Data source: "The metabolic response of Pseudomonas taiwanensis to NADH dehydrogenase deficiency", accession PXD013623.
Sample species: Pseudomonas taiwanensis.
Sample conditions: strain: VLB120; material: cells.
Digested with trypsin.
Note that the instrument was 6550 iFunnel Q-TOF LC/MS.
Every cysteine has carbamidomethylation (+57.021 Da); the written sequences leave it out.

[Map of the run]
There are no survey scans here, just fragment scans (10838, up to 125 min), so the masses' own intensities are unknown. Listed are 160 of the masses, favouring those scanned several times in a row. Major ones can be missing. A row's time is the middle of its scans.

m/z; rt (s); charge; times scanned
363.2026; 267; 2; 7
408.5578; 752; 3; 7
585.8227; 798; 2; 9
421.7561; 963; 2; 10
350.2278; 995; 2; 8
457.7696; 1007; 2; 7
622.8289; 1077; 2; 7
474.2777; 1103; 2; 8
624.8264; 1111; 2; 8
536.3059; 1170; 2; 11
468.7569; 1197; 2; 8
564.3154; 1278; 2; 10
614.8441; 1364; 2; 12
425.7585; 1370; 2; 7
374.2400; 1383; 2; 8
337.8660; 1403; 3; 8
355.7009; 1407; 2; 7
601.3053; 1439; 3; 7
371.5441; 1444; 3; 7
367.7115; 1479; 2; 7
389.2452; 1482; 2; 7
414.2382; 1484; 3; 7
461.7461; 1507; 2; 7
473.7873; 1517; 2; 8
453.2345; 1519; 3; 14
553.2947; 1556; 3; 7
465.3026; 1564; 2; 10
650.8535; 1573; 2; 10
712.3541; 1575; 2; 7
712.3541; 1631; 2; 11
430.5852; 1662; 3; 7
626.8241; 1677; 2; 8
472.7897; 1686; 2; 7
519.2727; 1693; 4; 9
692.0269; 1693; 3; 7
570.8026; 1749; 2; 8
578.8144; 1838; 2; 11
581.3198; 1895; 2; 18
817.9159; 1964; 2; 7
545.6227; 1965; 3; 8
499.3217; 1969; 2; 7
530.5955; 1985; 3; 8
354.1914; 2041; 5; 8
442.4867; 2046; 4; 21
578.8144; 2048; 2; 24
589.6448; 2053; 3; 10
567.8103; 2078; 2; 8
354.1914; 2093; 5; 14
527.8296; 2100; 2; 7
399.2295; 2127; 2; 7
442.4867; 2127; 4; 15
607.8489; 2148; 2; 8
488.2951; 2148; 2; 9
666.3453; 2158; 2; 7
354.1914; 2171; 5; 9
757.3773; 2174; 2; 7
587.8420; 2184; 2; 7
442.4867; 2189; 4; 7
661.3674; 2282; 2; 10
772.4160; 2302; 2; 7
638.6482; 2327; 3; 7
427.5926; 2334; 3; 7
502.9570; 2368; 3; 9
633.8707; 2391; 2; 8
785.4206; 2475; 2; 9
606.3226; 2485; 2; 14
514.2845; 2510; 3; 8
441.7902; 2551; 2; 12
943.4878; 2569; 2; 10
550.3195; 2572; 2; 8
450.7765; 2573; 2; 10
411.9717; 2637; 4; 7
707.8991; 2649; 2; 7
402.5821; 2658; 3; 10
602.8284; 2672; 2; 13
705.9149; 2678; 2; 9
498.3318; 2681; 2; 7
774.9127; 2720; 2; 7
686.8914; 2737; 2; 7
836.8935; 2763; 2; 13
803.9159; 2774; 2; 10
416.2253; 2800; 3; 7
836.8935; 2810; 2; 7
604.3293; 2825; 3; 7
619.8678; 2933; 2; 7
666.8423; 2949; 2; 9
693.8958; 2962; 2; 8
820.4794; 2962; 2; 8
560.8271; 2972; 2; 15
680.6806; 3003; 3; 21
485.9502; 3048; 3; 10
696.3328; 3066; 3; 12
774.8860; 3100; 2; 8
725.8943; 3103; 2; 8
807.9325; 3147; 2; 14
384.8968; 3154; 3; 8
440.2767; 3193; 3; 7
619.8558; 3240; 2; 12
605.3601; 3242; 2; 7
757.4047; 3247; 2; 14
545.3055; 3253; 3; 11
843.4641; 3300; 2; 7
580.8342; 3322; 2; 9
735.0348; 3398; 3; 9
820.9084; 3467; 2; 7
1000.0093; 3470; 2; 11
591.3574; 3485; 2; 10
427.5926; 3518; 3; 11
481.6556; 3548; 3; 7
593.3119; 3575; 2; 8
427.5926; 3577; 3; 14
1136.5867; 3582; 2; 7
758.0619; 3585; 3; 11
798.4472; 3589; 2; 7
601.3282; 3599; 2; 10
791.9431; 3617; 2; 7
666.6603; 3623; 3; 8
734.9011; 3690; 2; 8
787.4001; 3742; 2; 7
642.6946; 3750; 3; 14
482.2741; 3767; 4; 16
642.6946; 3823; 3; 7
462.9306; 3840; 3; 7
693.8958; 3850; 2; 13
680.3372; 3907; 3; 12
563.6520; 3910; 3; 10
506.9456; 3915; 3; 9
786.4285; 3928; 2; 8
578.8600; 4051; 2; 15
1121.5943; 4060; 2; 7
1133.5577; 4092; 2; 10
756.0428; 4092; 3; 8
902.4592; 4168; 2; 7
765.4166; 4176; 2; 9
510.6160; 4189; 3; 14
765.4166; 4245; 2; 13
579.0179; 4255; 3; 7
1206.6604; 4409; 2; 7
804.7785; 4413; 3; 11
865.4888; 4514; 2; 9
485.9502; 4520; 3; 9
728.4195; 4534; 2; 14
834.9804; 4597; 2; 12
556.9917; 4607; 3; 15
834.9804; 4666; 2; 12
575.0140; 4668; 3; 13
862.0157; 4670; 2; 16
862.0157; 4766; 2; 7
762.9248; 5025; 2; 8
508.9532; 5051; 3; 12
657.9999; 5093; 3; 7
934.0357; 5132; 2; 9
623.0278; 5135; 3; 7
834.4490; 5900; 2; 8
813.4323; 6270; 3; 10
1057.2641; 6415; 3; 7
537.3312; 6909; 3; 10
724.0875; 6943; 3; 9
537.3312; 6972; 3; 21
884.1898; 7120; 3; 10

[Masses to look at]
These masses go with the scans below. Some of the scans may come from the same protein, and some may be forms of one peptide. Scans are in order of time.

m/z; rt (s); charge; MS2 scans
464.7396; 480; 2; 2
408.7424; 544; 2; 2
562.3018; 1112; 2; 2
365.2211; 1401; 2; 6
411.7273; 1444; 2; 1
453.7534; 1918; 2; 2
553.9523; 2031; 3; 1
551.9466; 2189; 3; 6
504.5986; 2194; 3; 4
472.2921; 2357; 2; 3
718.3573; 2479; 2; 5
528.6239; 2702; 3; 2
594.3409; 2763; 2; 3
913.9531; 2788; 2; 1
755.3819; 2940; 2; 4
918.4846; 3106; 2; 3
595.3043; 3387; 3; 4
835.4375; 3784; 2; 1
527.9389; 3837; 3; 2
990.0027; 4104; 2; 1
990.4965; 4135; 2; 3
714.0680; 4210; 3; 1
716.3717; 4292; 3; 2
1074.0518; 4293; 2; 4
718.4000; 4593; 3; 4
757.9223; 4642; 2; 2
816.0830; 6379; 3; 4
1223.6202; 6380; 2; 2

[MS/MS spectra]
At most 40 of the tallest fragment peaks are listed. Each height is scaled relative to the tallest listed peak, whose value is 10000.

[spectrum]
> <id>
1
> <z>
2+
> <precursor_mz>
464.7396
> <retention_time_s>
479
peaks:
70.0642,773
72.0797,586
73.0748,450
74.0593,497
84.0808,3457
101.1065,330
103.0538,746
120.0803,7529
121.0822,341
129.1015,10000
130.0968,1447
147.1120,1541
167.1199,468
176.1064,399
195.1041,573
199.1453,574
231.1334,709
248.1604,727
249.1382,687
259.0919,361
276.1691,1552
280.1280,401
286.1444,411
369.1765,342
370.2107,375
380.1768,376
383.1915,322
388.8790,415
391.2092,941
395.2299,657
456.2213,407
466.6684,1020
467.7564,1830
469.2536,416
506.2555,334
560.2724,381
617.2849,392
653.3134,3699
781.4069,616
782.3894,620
Ion assignments:
147.1120 → y1 +K
248.1604 → y2 +T
395.2299 → y3 +F
653.3134 → y5 +EE
781.4069 → y6 +K
391.2092 → y6^2
276.1691 → b2 +FK
129.1015 → y1-H2O
231.1334 → y2-NH3
506.2555 → y4-H2O
456.2213 → parent-NH3^2
74.0593 → imm T
84.0808 → imm K-NH3
101.1065 → imm K
120.0803 → imm F
121.0822 → imm F 13C
Call: FKEEFTK, firm, 99%

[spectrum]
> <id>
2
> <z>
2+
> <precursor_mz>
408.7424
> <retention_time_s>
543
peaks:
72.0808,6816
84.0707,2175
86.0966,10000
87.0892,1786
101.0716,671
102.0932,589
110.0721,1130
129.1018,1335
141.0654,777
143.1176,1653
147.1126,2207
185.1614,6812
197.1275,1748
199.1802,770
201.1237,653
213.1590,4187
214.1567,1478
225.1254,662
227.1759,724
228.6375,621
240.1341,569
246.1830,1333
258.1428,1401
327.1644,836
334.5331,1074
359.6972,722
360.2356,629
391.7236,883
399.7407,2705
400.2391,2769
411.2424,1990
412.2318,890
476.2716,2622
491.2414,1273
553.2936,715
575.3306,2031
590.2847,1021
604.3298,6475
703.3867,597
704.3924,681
Ion assignments:
147.1126 → y1 +K
491.2414 → y4 +TNE
604.3298 → y5 +L
703.3867 → y6 +V
213.1590 → b2 +LV
129.1018 → y1-H2O
258.1428 → y2-H2O
185.1614 → a2
399.7407 → parent-H2O^2
72.0808 → imm V
86.0966 → imm L/I
400.2391 → parent-H2O^2 13C
Call: LVLTNEK, fair, 65%

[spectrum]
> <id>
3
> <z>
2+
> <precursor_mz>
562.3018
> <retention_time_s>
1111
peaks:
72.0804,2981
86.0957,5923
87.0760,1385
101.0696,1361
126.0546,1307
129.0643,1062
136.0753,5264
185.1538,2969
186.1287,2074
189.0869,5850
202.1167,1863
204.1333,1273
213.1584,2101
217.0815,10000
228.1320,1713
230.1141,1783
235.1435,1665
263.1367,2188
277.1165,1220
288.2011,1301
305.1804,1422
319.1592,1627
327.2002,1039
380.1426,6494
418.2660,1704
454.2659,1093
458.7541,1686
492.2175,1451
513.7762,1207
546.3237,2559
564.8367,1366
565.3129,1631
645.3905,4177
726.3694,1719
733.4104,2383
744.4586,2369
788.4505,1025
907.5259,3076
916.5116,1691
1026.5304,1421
Ion assignments:
204.1333 → y2 +GK
305.1804 → y3 +T
418.2660 → y4 +I
546.3237 → y5 +Q
645.3905 → y6 +V
744.4586 → y7 +V
907.5259 → y8 +Y
454.2659 → y8^2
217.0815 → b2 +SE
380.1426 → b3 +Y
189.0869 → a2
228.1320 → VQ internal
235.1435 → YV-CO internal
263.1367 → YV internal
327.2002 → VVQ internal
72.0804 → imm V
86.0957 → imm L/I
101.0696 → imm Q
136.0753 → imm Y
Call: SEYVVQITGK, firm, 99%

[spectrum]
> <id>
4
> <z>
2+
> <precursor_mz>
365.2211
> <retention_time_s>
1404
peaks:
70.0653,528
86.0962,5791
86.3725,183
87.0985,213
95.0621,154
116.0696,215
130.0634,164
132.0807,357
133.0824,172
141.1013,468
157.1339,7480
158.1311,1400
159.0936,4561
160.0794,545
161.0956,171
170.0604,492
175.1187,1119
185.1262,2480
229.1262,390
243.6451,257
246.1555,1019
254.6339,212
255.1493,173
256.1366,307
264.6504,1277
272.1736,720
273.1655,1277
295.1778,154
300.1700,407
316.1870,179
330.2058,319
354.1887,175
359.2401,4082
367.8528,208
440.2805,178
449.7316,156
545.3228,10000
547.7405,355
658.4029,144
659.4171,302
Ion assignments: -
Call: unidentified

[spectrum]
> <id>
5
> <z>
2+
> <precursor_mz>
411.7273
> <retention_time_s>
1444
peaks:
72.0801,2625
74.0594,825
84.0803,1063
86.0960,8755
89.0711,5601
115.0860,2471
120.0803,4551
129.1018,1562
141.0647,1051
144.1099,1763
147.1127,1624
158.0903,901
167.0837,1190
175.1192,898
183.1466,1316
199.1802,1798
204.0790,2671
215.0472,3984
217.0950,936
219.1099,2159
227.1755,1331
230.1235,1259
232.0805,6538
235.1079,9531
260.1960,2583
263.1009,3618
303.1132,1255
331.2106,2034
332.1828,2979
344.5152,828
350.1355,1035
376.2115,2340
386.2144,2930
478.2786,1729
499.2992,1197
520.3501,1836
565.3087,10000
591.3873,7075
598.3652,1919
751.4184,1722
Ion assignments:
147.1127 → y1 +K
260.1960 → y2 +L
520.3501 → y4 +FL
591.3873 → y5 +A
751.4184 → y6 +C
376.2115 → y6^2
303.1132 → b3 +ACA
129.1018 → y1-H2O
204.0790 → a2
84.0803 → imm K-NH3
86.0960 → imm L/I
120.0803 → imm F
Call: ACAFLLK, firm, 98%

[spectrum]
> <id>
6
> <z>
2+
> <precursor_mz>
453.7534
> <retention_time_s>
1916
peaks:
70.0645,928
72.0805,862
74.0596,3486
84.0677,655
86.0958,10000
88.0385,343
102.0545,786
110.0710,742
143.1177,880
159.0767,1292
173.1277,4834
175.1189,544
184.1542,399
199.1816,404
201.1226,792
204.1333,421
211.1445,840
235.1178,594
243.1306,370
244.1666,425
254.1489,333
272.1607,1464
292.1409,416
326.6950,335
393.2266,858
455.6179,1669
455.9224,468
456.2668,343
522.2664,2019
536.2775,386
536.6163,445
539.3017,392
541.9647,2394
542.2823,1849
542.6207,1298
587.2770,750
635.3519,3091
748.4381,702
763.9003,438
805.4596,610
Ion assignments:
175.1189 → y1 +R
393.2266 → y3 +FA
522.2664 → y4 +E
635.3519 → y5 +L
748.4381 → y6 +I
805.4596 → y7 +G
159.0767 → b2 +TG
272.1607 → b3 +I
254.1489 → b3-H2O
74.0596 → a1
244.1666 → a3
86.0958 → imm L/I
102.0545 → imm E
Call: TGILEFAR, firm, 99%

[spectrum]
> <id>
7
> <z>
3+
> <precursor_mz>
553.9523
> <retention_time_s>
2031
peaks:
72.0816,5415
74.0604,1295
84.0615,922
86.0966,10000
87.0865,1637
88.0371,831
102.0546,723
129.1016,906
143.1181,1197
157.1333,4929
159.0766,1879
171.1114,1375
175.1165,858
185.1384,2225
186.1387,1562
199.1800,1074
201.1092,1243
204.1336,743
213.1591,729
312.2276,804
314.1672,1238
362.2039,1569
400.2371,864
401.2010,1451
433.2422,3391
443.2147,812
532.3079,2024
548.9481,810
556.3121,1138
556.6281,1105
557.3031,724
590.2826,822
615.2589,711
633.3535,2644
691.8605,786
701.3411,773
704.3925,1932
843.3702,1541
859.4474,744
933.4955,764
Ion assignments: -
Call: no reliable match

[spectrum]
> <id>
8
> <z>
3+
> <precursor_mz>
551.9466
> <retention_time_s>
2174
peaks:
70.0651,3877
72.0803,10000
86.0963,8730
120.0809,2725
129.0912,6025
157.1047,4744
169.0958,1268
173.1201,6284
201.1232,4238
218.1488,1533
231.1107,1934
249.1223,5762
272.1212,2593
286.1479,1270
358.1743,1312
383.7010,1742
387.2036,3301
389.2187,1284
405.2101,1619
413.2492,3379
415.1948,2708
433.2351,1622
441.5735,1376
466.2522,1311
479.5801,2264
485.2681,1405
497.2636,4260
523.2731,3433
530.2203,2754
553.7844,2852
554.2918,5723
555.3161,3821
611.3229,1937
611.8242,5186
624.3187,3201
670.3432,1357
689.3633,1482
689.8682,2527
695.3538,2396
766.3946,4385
Ion assignments:
466.2522 → y4
523.2731 → y5 +G
624.3187 → y6 +T
695.3538 → y7 +A
766.3946 → y8 +A
383.7010 → y8^2
433.2351 → y9^2 +V
497.2636 → y11^2 +GA
611.3229 → y13^2 +DL
689.3633 → y15^2 +GV
415.1948 → b4-H2O
530.2203 → b5-H2O
249.1223 → a2
272.1212 → GVD internal
70.0651 → imm P
72.0803 → imm V
86.0963 → imm L/I
120.0809 → imm F
Call: EFGVDLGAVAATGPHGR, firm, 99%

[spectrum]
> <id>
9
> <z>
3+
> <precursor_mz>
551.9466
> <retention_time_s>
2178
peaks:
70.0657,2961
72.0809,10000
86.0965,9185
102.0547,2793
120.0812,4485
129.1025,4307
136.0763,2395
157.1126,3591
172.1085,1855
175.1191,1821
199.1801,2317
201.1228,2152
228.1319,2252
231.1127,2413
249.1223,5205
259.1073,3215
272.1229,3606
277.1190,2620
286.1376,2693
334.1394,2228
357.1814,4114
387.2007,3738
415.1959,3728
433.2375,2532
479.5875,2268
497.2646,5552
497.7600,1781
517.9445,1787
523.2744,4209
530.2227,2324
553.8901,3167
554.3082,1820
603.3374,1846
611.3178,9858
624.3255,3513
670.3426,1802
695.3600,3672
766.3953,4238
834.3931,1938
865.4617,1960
The same precursor as scan 8 and at about the same time. Recurring here: that scan's y5, y6, y7, y8, y9^2, y11^2 and y13^2.
Ion assignments:
175.1191 → y1 +R
523.2744 → y5
624.3255 → y6 +T
695.3600 → y7 +A
766.3953 → y8 +A
865.4617 → y9 +V
433.2375 → y9^2
497.2646 → y11^2 +GA
611.3178 → y13^2 +DL
277.1190 → b2 +EF
334.1394 → b3 +G
259.1073 → b2-H2O
415.1959 → b4-H2O
530.2227 → b5-H2O
102.0547 → a1
249.1223 → a2
272.1229 → GVD internal
286.1376 → DLG internal
70.0657 → imm P
72.0809 → imm V
86.0965 → imm L/I
120.0812 → imm F
Call: EFGVDLGAVAATGPHGR, firm, 99%

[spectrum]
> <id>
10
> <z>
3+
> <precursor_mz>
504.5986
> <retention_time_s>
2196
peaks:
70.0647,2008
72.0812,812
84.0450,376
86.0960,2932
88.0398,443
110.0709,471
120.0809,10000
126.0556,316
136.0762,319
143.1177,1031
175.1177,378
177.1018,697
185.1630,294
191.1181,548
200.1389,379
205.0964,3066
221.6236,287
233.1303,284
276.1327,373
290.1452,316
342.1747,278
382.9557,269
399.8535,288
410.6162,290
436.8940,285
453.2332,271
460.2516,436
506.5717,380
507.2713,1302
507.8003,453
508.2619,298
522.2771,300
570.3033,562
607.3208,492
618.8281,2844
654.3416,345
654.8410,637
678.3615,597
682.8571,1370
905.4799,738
Ion assignments:
175.1177 → y1 +R
290.1452 → y2 +D
460.2516 → y4 +GL
607.3208 → y5 +F
678.3615 → y6 +A
570.3033 → y11^2
618.8281 → y12^2 +P
654.3416 → y13^2 +A
682.8571 → y14^2 +G
205.0964 → b2 +FG
276.1327 → b3 +A
905.4799 → b10
453.2332 → b10^2
221.6236 → y4-H2O^2
177.1018 → a2
70.0647 → imm P
86.0960 → imm L/I
88.0398 → imm D
110.0709 → imm H
120.0809 → imm F
Call: FGAPPHGGLAFGLDR, good, 90%

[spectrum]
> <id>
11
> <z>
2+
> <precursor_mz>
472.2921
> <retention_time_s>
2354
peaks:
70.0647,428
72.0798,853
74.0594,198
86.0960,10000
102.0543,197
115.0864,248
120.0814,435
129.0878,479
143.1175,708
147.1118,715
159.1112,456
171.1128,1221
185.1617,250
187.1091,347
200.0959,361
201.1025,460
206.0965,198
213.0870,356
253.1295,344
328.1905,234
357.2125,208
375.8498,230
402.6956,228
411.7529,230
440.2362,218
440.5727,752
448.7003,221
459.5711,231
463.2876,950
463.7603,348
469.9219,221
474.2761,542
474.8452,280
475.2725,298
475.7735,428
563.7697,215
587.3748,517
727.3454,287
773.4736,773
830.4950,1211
Ion assignments:
147.1118 → y1 +K
587.3748 → y5
773.4736 → y7 +SV
830.4950 → y8 +G
171.1128 → b2 +IG
357.2125 → b4 +SV
143.1175 → a2
463.2876 → parent-H2O^2
159.1112 → SV-CO internal
187.1091 → SV internal
72.0798 → imm V
86.0960 → imm L/I
Call: IGSVLDVIK, firm, 98%

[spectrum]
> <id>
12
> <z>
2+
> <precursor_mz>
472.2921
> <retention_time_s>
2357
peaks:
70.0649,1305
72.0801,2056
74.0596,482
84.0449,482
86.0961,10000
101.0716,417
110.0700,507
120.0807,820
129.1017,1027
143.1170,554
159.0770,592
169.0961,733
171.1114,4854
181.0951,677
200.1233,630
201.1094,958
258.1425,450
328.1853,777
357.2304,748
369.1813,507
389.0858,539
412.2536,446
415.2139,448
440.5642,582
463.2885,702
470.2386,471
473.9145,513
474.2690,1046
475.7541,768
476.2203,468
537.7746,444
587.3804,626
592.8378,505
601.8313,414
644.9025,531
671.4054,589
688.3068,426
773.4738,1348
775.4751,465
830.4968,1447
The same precursor as scan 11 and at about the same time. The peaks in common include scan 11's b2, y5, y7 and y8.
Ion assignments:
587.3804 → y5
773.4738 → y7 +SV
830.4968 → y8 +G
171.1114 → b2 +IG
258.1425 → b3 +S
129.1017 → y1-H2O
143.1170 → a2
463.2885 → parent-H2O^2
328.1853 → VLD internal
415.2139 → SVLD internal
72.0801 → imm V
86.0961 → imm L/I
Call: IGSVLDVIK, firm, 99%

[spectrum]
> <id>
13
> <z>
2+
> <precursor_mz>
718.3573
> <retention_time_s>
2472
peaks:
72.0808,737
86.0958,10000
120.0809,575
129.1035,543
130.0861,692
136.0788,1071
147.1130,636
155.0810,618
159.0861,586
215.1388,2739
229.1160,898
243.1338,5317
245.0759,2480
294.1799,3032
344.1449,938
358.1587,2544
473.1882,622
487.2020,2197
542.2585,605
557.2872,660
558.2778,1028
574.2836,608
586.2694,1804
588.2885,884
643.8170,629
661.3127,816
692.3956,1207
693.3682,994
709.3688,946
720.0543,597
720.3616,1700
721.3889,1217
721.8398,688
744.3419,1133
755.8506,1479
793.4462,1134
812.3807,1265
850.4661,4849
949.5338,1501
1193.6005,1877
Ion assignments:
147.1130 → y1 +K
294.1799 → y2 +F
692.3956 → y6
793.4462 → y7 +T
850.4661 → y8 +G
949.5338 → y9 +V
1193.6005 → y11 +DE
243.1338 → b2 +LE
358.1587 → b3 +D
487.2020 → b4 +E
586.2694 → b5 +V
744.3419 → b7 +GT
129.1035 → y1-H2O
130.0861 → y1-NH3
215.1388 → a2
558.2778 → a5
709.3688 → parent-H2O^2
229.1160 → EV internal
245.0759 → ED internal
344.1449 → DEV internal
473.1882 → EDEV internal
72.0808 → imm V
86.0958 → imm L/I
120.0809 → imm F
Call: LEDEVGTGDLIFK, good, 90%

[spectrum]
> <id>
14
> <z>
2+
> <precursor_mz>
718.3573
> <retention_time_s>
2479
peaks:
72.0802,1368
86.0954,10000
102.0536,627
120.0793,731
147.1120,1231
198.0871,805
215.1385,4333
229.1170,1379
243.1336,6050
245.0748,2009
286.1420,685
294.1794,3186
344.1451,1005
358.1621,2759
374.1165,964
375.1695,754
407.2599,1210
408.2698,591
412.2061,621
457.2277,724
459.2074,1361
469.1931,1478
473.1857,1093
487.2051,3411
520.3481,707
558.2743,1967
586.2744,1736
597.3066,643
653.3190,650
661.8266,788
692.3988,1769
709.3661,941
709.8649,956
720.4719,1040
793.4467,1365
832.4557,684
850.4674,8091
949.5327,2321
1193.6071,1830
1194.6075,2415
The same precursor as scan 13 and at about the same time. Shared peaks include scan 13's b5, y1, y2, y6, y7, y8, y9 and y11.
Ion assignments:
147.1120 → y1 +K
294.1794 → y2 +F
407.2599 → y3 +I
520.3481 → y4 +L
692.3988 → y6 +GD
793.4467 → y7 +T
850.4674 → y8 +G
949.5327 → y9 +V
1193.6071 → y11 +DE
597.3066 → y11^2
661.8266 → y12^2 +E
243.1336 → b2 +LE
358.1621 → b3 +D
487.2051 → b4 +E
586.2744 → b5 +V
832.4557 → y8-H2O
653.3190 → y12-NH3^2
469.1931 → b4-H2O
215.1385 → a2
459.2074 → a4
558.2743 → a5
709.3661 → parent-H2O^2
709.8649 → parent-NH3^2
229.1170 → EV internal
245.0748 → ED internal
286.1420 → EVG internal
344.1451 → DEV internal
374.1165 → EDE internal
473.1857 → EDEV internal
72.0802 → imm V
86.0954 → imm L/I
102.0536 → imm E
120.0793 → imm F
1194.6075 → y11 13C
Call: LEDEVGTGDLIFK, good, 90%

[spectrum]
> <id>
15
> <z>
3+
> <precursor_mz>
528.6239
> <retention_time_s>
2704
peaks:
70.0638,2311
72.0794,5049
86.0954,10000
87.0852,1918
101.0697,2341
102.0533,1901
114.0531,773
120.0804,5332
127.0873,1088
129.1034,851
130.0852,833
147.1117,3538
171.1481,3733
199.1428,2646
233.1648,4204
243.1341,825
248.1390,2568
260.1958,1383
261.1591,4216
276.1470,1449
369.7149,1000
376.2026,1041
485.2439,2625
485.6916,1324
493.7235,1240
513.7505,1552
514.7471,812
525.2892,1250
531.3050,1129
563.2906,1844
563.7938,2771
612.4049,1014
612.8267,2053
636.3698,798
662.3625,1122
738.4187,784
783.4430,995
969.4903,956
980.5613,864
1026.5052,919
Ion assignments:
147.1117 → y1 +K
260.1958 → y2 +I
969.4903 → y8
485.2439 → y8^2
1026.5052 → y9 +G
513.7505 → y9^2
563.2906 → y10^2 +V
612.8267 → y11^2 +V
662.3625 → y12^2 +V
261.1591 → b2 +LF
129.1034 → y1-H2O
130.0852 → y1-NH3
233.1648 → a2
171.1481 → VV-CO internal
199.1428 → VV internal
70.0638 → imm P
72.0794 → imm V
86.0954 → imm L/I
120.0804 → imm F
Call: LFVVVGPCSIHDIK, firm, 99%

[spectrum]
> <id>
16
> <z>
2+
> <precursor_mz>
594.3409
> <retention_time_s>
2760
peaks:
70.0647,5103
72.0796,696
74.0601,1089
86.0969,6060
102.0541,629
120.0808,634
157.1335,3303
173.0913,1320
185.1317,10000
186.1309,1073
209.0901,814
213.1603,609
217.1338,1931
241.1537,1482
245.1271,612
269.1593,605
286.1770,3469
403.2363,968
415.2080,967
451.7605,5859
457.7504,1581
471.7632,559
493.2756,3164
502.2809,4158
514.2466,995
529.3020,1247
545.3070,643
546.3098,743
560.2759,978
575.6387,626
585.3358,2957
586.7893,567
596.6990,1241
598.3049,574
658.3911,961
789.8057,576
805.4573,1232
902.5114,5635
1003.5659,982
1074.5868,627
Ion assignments:
545.3070 → y4
658.3911 → y5 +L
805.4573 → y6 +F
403.2363 → y6^2
902.5114 → y7 +P
451.7605 → y7^2
1003.5659 → y8 +T
502.2809 → y8^2
1074.5868 → y9 +A
185.1317 → b2 +IA
286.1770 → b3 +T
493.2756 → y8-H2O^2
157.1335 → a2
585.3358 → parent-H2O^2
173.0913 → AT internal
217.1338 → PF-CO internal
245.1271 → PF internal
70.0647 → imm P
74.0601 → imm T
86.0969 → imm L/I
102.0541 → imm E
120.0808 → imm F
Call: IATPFLEQLR, firm, 99%

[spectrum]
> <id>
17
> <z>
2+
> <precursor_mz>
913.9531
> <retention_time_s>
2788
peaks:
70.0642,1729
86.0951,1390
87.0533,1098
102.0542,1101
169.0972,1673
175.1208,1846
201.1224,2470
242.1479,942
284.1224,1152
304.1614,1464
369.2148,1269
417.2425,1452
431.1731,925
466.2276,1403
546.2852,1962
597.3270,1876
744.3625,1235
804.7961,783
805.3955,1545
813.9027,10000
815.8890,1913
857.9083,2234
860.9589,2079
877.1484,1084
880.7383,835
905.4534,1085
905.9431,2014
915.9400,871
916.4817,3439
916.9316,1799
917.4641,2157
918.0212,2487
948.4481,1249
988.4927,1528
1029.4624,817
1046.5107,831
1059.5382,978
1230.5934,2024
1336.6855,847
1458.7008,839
Ion assignments:
175.1208 → y1 +R
304.1614 → y2 +E
417.2425 → y3 +L
546.2852 → y4 +E
988.4927 → y8
1059.5382 → y9 +A
1230.5934 → y11 +GN
1458.7008 → y13 +DL
813.9027 → y15^2 +PA
201.1224 → b2 +IS
369.2148 → b4 +PA
597.3270 → b6 +DL
805.3955 → y15-NH3^2
466.2276 → b5-H2O
905.4534 → parent-NH3^2
169.0972 → PA internal
284.1224 → PAD internal
70.0642 → imm P
86.0951 → imm L/I
102.0542 → imm E
Call: ISPADLGNAEEAIELER, firm, 99%

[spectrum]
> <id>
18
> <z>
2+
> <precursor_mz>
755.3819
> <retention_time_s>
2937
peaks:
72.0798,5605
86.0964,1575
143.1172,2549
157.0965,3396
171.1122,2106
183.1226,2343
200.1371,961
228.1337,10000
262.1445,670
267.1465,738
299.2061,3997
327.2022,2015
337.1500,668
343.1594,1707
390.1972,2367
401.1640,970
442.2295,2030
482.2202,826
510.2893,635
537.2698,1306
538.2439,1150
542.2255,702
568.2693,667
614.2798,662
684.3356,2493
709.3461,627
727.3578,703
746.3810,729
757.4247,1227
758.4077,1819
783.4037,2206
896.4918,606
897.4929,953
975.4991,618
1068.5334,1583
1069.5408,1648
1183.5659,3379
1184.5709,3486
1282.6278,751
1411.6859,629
Ion assignments:
262.1445 → y2 +DK
390.1972 → y4 +GA
537.2698 → y5 +F
684.3356 → y6 +F
783.4037 → y7 +V
896.4918 → y8 +I
1068.5334 → y10 +GD
1183.5659 → y11 +D
1282.6278 → y12 +V
157.0965 → b2 +VG
228.1337 → b3 +A
327.2022 → b4 +V
442.2295 → b5 +D
614.2798 → b7 +GD
727.3578 → b8 +I
709.3461 → b8-H2O
200.1371 → a3
299.2061 → a4
746.3810 → parent-H2O^2
143.1172 → AV-CO internal
171.1122 → AV internal
343.1594 → GAVD internal
401.1640 → DGDI internal
72.0798 → imm V
86.0964 → imm L/I
1069.5408 → y10 13C
1184.5709 → y11 13C
Call: VGAVDGDIVFFGADK, firm, 99%

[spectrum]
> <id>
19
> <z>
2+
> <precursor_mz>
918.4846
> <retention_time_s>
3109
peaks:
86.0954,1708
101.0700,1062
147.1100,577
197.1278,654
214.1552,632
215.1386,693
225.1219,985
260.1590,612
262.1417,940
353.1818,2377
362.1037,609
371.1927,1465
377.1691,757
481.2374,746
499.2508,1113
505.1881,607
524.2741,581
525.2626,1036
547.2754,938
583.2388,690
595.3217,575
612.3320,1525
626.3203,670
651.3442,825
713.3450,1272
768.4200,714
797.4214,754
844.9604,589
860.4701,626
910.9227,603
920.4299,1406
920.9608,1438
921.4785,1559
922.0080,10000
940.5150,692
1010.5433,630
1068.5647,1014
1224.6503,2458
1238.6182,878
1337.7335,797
Ion assignments:
147.1100 → y1 +K
525.2626 → y5
626.3203 → y6 +T
713.3450 → y7 +S
1068.5647 → y10 +EIL
1224.6503 → y12 +GV
1337.7335 → y13 +L
797.4214 → y15^2 +QQ
371.1927 → b3 +ELQ
499.2508 → b4 +Q
612.3320 → b5 +L
768.4200 → b7 +GV
1010.5433 → b9 +EI
844.9604 → y16-H2O^2
225.1219 → b2-H2O
353.1818 → b3-H2O
481.2374 → b4-H2O
651.3442 → b6-H2O
215.1386 → a2
86.0954 → imm L/I
101.0700 → imm Q
Call: ELQQLGVEILSTGGTYK, firm, 99%

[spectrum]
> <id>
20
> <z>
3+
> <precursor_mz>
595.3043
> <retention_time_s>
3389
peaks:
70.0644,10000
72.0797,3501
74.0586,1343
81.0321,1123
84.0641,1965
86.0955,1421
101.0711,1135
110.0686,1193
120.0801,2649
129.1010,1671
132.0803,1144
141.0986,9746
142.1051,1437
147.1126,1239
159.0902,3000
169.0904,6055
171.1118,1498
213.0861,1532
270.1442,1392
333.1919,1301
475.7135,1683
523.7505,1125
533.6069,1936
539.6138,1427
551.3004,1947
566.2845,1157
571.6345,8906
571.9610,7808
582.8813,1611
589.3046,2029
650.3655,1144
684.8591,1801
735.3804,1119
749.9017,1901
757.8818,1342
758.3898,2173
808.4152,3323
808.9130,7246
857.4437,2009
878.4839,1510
Ion assignments:
147.1126 → y1 +K
74.0586 → y1^2
333.1919 → y2 +W
551.3004 → y4 +FA
650.3655 → y5 +V
878.4839 → y7 +DL
757.8818 → y12^2
808.4152 → y13^2 +T
270.1442 → b3 +APT
129.1010 → y1-H2O
684.8591 → y11-NH3^2
589.3046 → parent-H2O^3
70.0644 → imm P
72.0797 → imm V
86.0955 → imm L/I
101.0711 → imm Q
110.0686 → imm H
120.0801 → imm F
159.0902 → imm W
758.3898 → y12^2 13C
Call: APTEQEIHDLVFAWK, firm, 99%

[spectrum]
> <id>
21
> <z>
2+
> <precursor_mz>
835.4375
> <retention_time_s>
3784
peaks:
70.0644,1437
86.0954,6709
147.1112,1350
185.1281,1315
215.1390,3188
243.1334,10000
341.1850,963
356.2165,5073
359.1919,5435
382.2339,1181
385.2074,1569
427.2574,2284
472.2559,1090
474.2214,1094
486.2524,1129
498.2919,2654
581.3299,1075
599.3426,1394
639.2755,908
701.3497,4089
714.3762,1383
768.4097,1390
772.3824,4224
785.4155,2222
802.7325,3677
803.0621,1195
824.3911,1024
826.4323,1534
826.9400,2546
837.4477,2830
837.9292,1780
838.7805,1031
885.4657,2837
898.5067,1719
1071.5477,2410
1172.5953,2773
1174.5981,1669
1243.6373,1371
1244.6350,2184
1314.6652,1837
Ion assignments:
147.1112 → y1 +K
359.1919 → y3 +PD
474.2214 → y4 +D
701.3497 → y7 +GGL
772.3824 → y8 +A
885.4657 → y9 +L
1071.5477 → y10 +W
1172.5953 → y11 +T
1243.6373 → y12 +A
1314.6652 → y13 +A
714.3762 → y14^2 +I
243.1334 → b2 +LE
356.2165 → b3 +I
427.2574 → b4 +A
498.2919 → b5 +A
599.3426 → b6 +T
785.4155 → b7 +W
898.5067 → b8 +L
341.1850 → y3-H2O
581.3299 → b6-H2O
215.1390 → a2
826.4323 → parent-H2O^2
826.9400 → parent-NH3^2
185.1281 → IA internal
385.2074 → EIAA internal
472.2559 → ATWL internal
70.0644 → imm P
86.0954 → imm L/I
Call: LEIAATWLAGGLDPDK, firm, 99%

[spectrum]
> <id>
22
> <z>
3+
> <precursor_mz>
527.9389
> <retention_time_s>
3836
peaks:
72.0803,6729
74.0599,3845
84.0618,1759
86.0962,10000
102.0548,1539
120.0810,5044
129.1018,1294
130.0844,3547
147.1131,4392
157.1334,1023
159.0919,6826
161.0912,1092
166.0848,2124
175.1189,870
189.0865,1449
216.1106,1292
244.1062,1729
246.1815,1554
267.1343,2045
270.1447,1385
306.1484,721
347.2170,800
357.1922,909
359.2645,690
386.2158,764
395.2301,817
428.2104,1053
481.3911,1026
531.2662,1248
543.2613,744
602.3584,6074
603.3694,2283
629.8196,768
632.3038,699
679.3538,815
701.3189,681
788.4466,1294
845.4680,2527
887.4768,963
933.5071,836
Ion assignments:
147.1131 → y1 +K
74.0599 → y1^2
246.1815 → y2 +V
359.2645 → y3 +L
602.3584 → y5 +GW
788.4466 → y6 +W
845.4680 → y7 +G
189.0865 → b2 +TS
129.1018 → y1-H2O
130.0844 → y1-NH3
386.2158 → y6-NH3^2
270.1447 → b3-H2O
428.2104 → b5-H2O
632.3038 → b7-H2O
161.0912 → a2
244.1062 → GW internal
357.1922 → GWL internal
72.0803 → imm V
86.0962 → imm L/I
120.0810 → imm F
159.0919 → imm W
Call: TSVGTFGSGWGWLVK, firm, 99%

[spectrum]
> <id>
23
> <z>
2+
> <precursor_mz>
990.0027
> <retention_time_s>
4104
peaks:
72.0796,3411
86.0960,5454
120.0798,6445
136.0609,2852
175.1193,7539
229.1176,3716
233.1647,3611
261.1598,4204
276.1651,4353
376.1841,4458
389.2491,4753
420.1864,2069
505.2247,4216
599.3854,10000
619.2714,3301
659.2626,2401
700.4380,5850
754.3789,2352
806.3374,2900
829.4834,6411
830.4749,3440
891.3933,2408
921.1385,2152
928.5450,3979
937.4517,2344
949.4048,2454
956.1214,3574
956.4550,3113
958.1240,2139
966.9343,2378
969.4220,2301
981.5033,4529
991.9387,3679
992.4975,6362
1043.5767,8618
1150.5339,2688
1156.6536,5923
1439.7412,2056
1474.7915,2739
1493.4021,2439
Ion assignments:
175.1193 → y1 +R
276.1651 → y2 +T
389.2491 → y3 +L
599.3854 → y5 +PI
700.4380 → y6 +T
829.4834 → y7 +E
928.5450 → y8 +V
1043.5767 → y9 +D
1156.6536 → y10 +L
1474.7915 → y13 +NGF
261.1598 → b2 +FL
376.1841 → b3 +D
505.2247 → b4 +E
619.2714 → b5 +N
1150.5339 → b10
659.2626 → b6-NH3
806.3374 → b7-NH3
233.1647 → a2
981.5033 → parent-NH3^2
229.1176 → LD internal
72.0796 → imm V
86.0960 → imm L/I
120.0798 → imm F
Call: FLDENGFLDVETPILTR, firm, 99%

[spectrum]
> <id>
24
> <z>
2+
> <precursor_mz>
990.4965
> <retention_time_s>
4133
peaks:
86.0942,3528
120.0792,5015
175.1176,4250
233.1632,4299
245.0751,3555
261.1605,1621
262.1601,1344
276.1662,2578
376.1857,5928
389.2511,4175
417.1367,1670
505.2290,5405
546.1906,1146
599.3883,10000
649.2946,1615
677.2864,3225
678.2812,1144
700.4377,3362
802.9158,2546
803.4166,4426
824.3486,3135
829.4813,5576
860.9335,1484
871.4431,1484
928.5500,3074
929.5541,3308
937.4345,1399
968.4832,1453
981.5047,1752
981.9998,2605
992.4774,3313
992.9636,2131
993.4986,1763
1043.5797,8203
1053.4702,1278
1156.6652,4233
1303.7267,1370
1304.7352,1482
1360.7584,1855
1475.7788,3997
Compared with scan 23, this peptide measures about 0.99 Da heavier. Recurring here: scan 23's y2, y3, y5, y6, y7, y8, y9 and y10. Moved by the same mass: scan 23's y13 to 1475.7788.
Ion assignments:
175.1176 → y1 +R
276.1662 → y2 +T
389.2511 → y3 +L
599.3883 → y5 +PI
700.4377 → y6 +T
829.4813 → y7 +E
928.5500 → y8 +V
1043.5797 → y9 +D
1156.6652 → y10 +L
1303.7267 → y11 +F
1360.7584 → y12 +G
1475.7788 → y13 +N[Deamidated]
802.9158 → y14^2 +E
261.1605 → b2 +FL
376.1857 → b3 +D
505.2290 → b4 +E
677.2864 → b6 +N[Deamidated]G
824.3486 → b7 +F
937.4345 → b8 +L
233.1632 → a2
981.5047 → parent-H2O^2
981.9998 → parent-NH3^2
86.0942 → imm L/I
120.0792 → imm F
803.4166 → y14^2 13C
929.5541 → y8 13C
1304.7352 → y11 13C
Call: FLDEN[Deamidated]GFLDVETPILTR, firm, 99%

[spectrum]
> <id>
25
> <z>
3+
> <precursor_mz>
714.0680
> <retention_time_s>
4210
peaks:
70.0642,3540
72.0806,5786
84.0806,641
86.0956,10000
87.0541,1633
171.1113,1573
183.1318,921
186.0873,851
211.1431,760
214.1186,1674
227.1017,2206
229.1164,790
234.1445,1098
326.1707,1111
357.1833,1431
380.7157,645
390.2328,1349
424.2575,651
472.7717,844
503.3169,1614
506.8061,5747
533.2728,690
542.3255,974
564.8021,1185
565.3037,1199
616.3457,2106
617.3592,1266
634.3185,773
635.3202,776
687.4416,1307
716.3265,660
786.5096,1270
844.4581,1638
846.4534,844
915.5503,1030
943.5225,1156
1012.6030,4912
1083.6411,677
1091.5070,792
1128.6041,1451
Ion assignments:
234.1445 → y2 +SK
390.2328 → y4 +GV
503.3169 → y5 +L
687.4416 → y7 +AI
786.5096 → y8 +V
915.5503 → y9 +E
1012.6030 → y10 +P
506.8061 → y10^2
1083.6411 → y11 +A
542.3255 → y11^2
171.1113 → b2 +IG
533.2728 → b6
634.3185 → b7 +T
844.4581 → b9 +PI
943.5225 → b10 +V
1128.6041 → b12 +NA
186.0873 → NA internal
211.1431 → PI internal
214.1186 → VN internal
227.1017 → PE internal
229.1164 → EV internal
326.1707 → PEV internal
424.2575 → PIVN internal
70.0642 → imm P
72.0806 → imm V
84.0806 → imm K-NH3
86.0956 → imm L/I
87.0541 → imm N
Call: IGGTGFTPIVNAPEVAILGVSK, firm, 99%

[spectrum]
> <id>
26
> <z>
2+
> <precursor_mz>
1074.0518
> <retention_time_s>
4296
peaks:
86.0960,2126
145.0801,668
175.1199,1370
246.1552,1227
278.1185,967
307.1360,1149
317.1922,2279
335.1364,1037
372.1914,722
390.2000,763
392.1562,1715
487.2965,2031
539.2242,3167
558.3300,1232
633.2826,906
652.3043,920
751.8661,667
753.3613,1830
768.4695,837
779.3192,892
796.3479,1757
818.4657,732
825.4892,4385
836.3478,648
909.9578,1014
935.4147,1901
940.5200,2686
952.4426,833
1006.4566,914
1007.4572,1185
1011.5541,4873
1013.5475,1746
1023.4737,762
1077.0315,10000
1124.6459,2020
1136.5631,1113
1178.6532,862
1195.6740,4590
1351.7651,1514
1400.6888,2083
Ion assignments:
175.1199 → y1 +R
246.1552 → y2 +A
317.1922 → y3 +A
487.2965 → y5 +GL
558.3300 → y6 +A
768.4695 → y8 +PL
825.4892 → y9 +G
940.5200 → y10 +D
1011.5541 → y11 +A
1124.6459 → y12 +I
1195.6740 → y13 +A
1351.7651 → y15 +GV
390.2000 → b3 +EFL
633.2826 → b5 +EN
796.3479 → b6 +Y
952.4426 → b8 +GV
1023.4737 → b9 +A
1136.5631 → b10 +I
1178.6532 → y13-NH3
372.1914 → b3-H2O
779.3192 → b6-NH3
836.3478 → b7-NH3
935.4147 → b8-NH3
1006.4566 → b9-NH3
335.1364 → NYG internal
86.0960 → imm L/I
Call: EFLENYGVAIADGPLAGLAAR, firm, 99%

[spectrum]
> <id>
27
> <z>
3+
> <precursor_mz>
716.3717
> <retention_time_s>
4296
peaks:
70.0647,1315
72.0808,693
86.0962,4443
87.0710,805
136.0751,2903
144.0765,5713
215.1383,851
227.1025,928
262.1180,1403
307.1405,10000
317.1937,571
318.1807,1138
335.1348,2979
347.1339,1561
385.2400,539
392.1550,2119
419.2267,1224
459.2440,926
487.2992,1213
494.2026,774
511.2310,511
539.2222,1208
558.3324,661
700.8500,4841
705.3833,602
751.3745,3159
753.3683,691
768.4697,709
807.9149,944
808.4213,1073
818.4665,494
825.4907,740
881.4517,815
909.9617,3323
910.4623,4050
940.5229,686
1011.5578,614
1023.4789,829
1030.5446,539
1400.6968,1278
Same neutral mass as scan 26, at another charge and at about the same time. Recurring here: that scan's b9, y3, y5, y6, y8, y9, y10 and y11.
Ion assignments:
317.1937 → y3 +AAR
487.2992 → y5 +GL
558.3324 → y6 +A
768.4697 → y8 +PL
825.4907 → y9 +G
940.5229 → y10 +D
1011.5578 → y11 +A
1023.4789 → b9
335.1348 → NYG internal
70.0647 → imm P
72.0808 → imm V
86.0962 → imm L/I
136.0751 → imm Y
Call: EFLENYGVAIADGPLAGLAAR, good, 90%

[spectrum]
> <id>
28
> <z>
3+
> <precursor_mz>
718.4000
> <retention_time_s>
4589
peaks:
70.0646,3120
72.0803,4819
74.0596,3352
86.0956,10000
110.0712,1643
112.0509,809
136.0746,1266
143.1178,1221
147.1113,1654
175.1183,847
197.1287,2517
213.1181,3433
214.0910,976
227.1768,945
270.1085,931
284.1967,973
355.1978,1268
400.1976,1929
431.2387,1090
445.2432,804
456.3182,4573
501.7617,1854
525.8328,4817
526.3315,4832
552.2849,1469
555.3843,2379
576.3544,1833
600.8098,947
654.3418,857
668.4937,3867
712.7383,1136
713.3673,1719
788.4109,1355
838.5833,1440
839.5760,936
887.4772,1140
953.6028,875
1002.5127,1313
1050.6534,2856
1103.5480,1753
Ion assignments:
147.1113 → y1 +K
74.0596 → y1^2
456.3182 → y4 +PVI
555.3843 → y5 +V
838.5833 → y8 +GLL
953.6028 → y9 +D
1050.6534 → y10 +P
525.8328 → y10^2
576.3544 → y11^2 +T
400.1976 → b3 +YVH
788.4109 → b7
887.4772 → b8 +V
1002.5127 → b9 +D
501.7617 → b9^2
1103.5480 → b10 +T
552.2849 → b10^2
600.8098 → b11^2 +P
712.7383 → parent-NH3^3
197.1287 → VP internal
227.1768 → LL internal
270.1085 → PDG internal
284.1967 → GLL internal
70.0646 → imm P
72.0803 → imm V
86.0956 → imm L/I
110.0712 → imm H
136.0746 → imm Y
526.3315 → y10^2 13C
Call: YVHIGFAVDTPDGLLVPVIK, firm, 99%

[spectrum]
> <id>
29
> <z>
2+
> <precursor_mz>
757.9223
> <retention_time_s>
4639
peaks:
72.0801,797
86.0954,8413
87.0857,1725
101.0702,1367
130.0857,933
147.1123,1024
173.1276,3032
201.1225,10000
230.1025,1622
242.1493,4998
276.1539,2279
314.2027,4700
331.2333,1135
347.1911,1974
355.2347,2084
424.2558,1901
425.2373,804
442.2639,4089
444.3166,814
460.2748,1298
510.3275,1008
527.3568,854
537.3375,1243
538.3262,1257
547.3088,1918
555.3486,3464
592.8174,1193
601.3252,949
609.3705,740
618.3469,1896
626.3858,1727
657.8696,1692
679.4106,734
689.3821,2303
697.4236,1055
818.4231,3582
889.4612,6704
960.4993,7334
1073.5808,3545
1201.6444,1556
Ion assignments:
147.1123 → y1 +K
276.1539 → y2 +E
347.1911 → y3 +A
460.2748 → y4 +L
547.3088 → y5 +S
618.3469 → y6 +A
689.3821 → y7 +A
818.4231 → y8 +E
889.4612 → y9 +A
960.4993 → y10 +A
1073.5808 → y11 +L
1201.6444 → y12 +Q
601.3252 → y12^2
657.8696 → y13^2 +L
201.1225 → b2 +SL
314.2027 → b3 +L
442.2639 → b4 +Q
555.3486 → b5 +L
626.3858 → b6 +A
697.4236 → b7 +A
130.0857 → y1-NH3
592.8174 → y12-NH3^2
424.2558 → b4-H2O
425.2373 → b4-NH3
537.3375 → b5-H2O
538.3262 → b5-NH3
679.4106 → b7-H2O
173.1276 → a2
527.3568 → a5
242.1493 → LQ internal
355.2347 → LLQ internal
86.0954 → imm L/I
101.0702 → imm Q
Call: SLLQLAAEAASLAEK, firm, 99%

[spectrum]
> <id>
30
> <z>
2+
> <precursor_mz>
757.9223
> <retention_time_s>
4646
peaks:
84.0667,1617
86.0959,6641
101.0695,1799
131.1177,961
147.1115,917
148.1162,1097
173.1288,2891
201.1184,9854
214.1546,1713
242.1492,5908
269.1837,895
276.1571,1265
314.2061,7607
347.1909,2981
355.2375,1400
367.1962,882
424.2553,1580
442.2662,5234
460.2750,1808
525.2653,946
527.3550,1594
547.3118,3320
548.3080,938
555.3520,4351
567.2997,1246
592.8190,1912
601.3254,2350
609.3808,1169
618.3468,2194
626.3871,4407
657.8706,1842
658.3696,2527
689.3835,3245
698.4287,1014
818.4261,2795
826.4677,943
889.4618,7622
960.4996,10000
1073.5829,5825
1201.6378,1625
The same precursor as scan 29 and at about the same time. Shared peaks include scan 29's y7, y8, y9, y10, y11, y12, y12^2 and y13^2.
Ion assignments:
147.1115 → y1 +K
276.1571 → y2 +E
347.1909 → y3 +A
460.2750 → y4 +L
547.3118 → y5 +S
618.3468 → y6 +A
689.3835 → y7 +A
818.4261 → y8 +E
889.4618 → y9 +A
960.4996 → y10 +A
1073.5829 → y11 +L
1201.6378 → y12 +Q
601.3254 → y12^2
657.8706 → y13^2 +L
314.2061 → b3 +SLL
442.2662 → b4 +Q
555.3520 → b5 +L
626.3871 → b6 +A
826.4677 → b8 +AE
424.2553 → b4-H2O
173.1288 → a2
527.3550 → a5
214.1546 → LQ-CO internal
242.1492 → LQ internal
86.0959 → imm L/I
101.0695 → imm Q
658.3696 → y13^2 13C
Call: SLLQLAAEAASLAEK, firm, 99%

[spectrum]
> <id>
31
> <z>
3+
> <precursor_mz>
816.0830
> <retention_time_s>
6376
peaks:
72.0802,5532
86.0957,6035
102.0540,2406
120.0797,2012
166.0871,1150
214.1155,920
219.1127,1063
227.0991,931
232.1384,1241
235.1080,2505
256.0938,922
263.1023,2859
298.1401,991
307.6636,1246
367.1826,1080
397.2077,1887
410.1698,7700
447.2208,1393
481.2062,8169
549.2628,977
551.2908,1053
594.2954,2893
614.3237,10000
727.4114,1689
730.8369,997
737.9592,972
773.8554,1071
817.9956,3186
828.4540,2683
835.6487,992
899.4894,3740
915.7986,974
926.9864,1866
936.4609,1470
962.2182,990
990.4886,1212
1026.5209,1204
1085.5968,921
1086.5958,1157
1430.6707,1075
Ion assignments:
232.1384 → y2 +GR
614.3237 → y6
307.6636 → y6^2
727.4114 → y7 +L
828.4540 → y8 +T
899.4894 → y9 +A
1085.5968 → y11 +SV
926.9864 → y18^2
263.1023 → b2 +DF
410.1698 → b3 +F
481.2062 → b4 +A
594.2954 → b5 +L
990.4886 → b9
1430.6707 → b13-H2O
235.1080 → a2
219.1127 → FA internal
298.1401 → PEA internal
397.2077 → PEAV internal
72.0802 → imm V
86.0957 → imm L/I
102.0540 → imm E
120.0797 → imm F
1086.5958 → y11 13C
Call: DFFALPEAVIEESVATLPGLDGR, firm, 99%

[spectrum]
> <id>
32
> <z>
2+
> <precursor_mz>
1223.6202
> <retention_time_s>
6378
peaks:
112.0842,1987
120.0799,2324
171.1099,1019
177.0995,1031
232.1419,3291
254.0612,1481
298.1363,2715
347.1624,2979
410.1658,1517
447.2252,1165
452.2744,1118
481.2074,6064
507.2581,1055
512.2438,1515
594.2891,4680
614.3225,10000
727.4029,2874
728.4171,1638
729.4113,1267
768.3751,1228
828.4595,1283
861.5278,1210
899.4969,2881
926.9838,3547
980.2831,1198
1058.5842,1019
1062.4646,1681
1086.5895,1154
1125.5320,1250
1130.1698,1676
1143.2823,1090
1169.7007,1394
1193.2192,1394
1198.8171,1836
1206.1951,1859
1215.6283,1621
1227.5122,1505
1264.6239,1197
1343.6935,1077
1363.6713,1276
Same neutral mass as scan 31, at another charge and at about the same time. Shared peaks include scan 31's b4, b5, y2, y6, y7, y8, y9 and y18^2.
Ion assignments:
232.1419 → y2 +GR
347.1624 → y3 +D
614.3225 → y6 +PGL
727.4029 → y7 +L
828.4595 → y8 +T
899.4969 → y9 +A
1343.6935 → y13
926.9838 → y18^2
410.1658 → b3 +DFF
481.2074 → b4 +A
594.2891 → b5 +L
298.1363 → PEA internal
120.0799 → imm F
Call: DFFALPEAVIEESVATLPGLDGR, good, 90%

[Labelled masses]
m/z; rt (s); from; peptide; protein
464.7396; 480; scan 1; FKEEFTK; Superoxide dismutase (A0A7L9GGX4)
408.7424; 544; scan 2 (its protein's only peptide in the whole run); LVLTNEK (uncertain); lptE, if the peptide is right (rests on one peptide)
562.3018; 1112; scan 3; SEYVVQITGK; aspS
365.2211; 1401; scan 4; unlabelled; -
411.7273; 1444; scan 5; ACAFLLK; aceF
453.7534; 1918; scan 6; TGILEFAR; purH
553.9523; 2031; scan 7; unlabelled; -
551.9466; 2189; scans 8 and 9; EFGVDLGAVAATGPHGR; aceF
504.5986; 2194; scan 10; FGAPPHGGLAFGLDR; aspS
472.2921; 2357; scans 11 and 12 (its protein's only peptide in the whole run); IGSVLDVIK; Methyl-accepting chemotaxis protein (A0ABR6V2C5) (rests on one peptide)
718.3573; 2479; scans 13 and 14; LEDEVGTGDLIFK; aceF
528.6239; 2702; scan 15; LFVVVGPCSIHDIK; Phospho-2-dehydro-3-deoxyheptonate aldolase (A0ABR6V852)
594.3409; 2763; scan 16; IATPFLEQLR; trpS
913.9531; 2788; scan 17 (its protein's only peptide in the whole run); ISPADLGNAEEAIELER; Extracellular solute-binding protein (A0ABR6V2W0) (rests on one peptide)
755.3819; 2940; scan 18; VGAVDGDIVFFGADK; aspS
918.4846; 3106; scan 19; ELQQLGVEILSTGGTYK; purH
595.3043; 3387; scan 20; APTEQEIHDLVFAWK; purH
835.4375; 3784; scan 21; LEIAATWLAGGLDPDK; trpS
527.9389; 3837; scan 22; TSVGTFGSGWGWLVK; Superoxide dismutase (A0A7L9GGX4)
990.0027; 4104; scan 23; FLDENGFLDVETPILTR; aspS
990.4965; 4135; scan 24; FLDEN[Deamidated]GFLDVETPILTR; aspS
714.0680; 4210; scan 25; IGGTGFTPIVNAPEVAILGVSK; aceF
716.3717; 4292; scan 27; EFLENYGVAIADGPLAGLAAR; tpx
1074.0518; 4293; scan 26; EFLENYGVAIADGPLAGLAAR; tpx
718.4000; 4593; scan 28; YVHIGFAVDTPDGLLVPVIK; aceF
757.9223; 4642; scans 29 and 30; SLLQLAAEAASLAEK; aceF
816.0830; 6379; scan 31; DFFALPEAVIEESVATLPGLDGR; trpS
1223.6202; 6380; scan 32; DFFALPEAVIEESVATLPGLDGR; trpS

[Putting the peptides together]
- Scans 1 and 22: 2 peptides of Superoxide dismutase (ICN73_01815, A0A7L9GGX4). These scans cover residues 107-128 of its 198 residues.
- Scans 3, 10, 18, 23 and 24: 4 peptides of Aspartate--tRNA(Asp/Asn) ligase (aspS, A0ABR6VB90). These scans cover residues 66-75, 154-170, 387-401 and 524-538 of its 591 residues.
- Scans 5, 8, 9, 13, 14, 25, 28, 29 and 30: 6 peptides of Acetyltransferase component of pyruvate dehydrogenase complex (aceF, A0ABR6VBT1). These scans cover residues 177-189, 251-267, 377-383, 404-423, 429-443 and 467-488 of its 541 residues.
- Scans 6, 19 and 20: 3 peptides of Bifunctional purine biosynthesis protein PurH (purH, A0ABR6V2W4). These scans cover residues 21-45 and 414-428 of its 535 residues.
- Scans 16, 21, 31 and 32: 3 peptides of Tryptophan--tRNA ligase (trpS, A0A7L9GLR4). These scans cover residues 62-77, 181-203 and 319-328 of its 449 residues.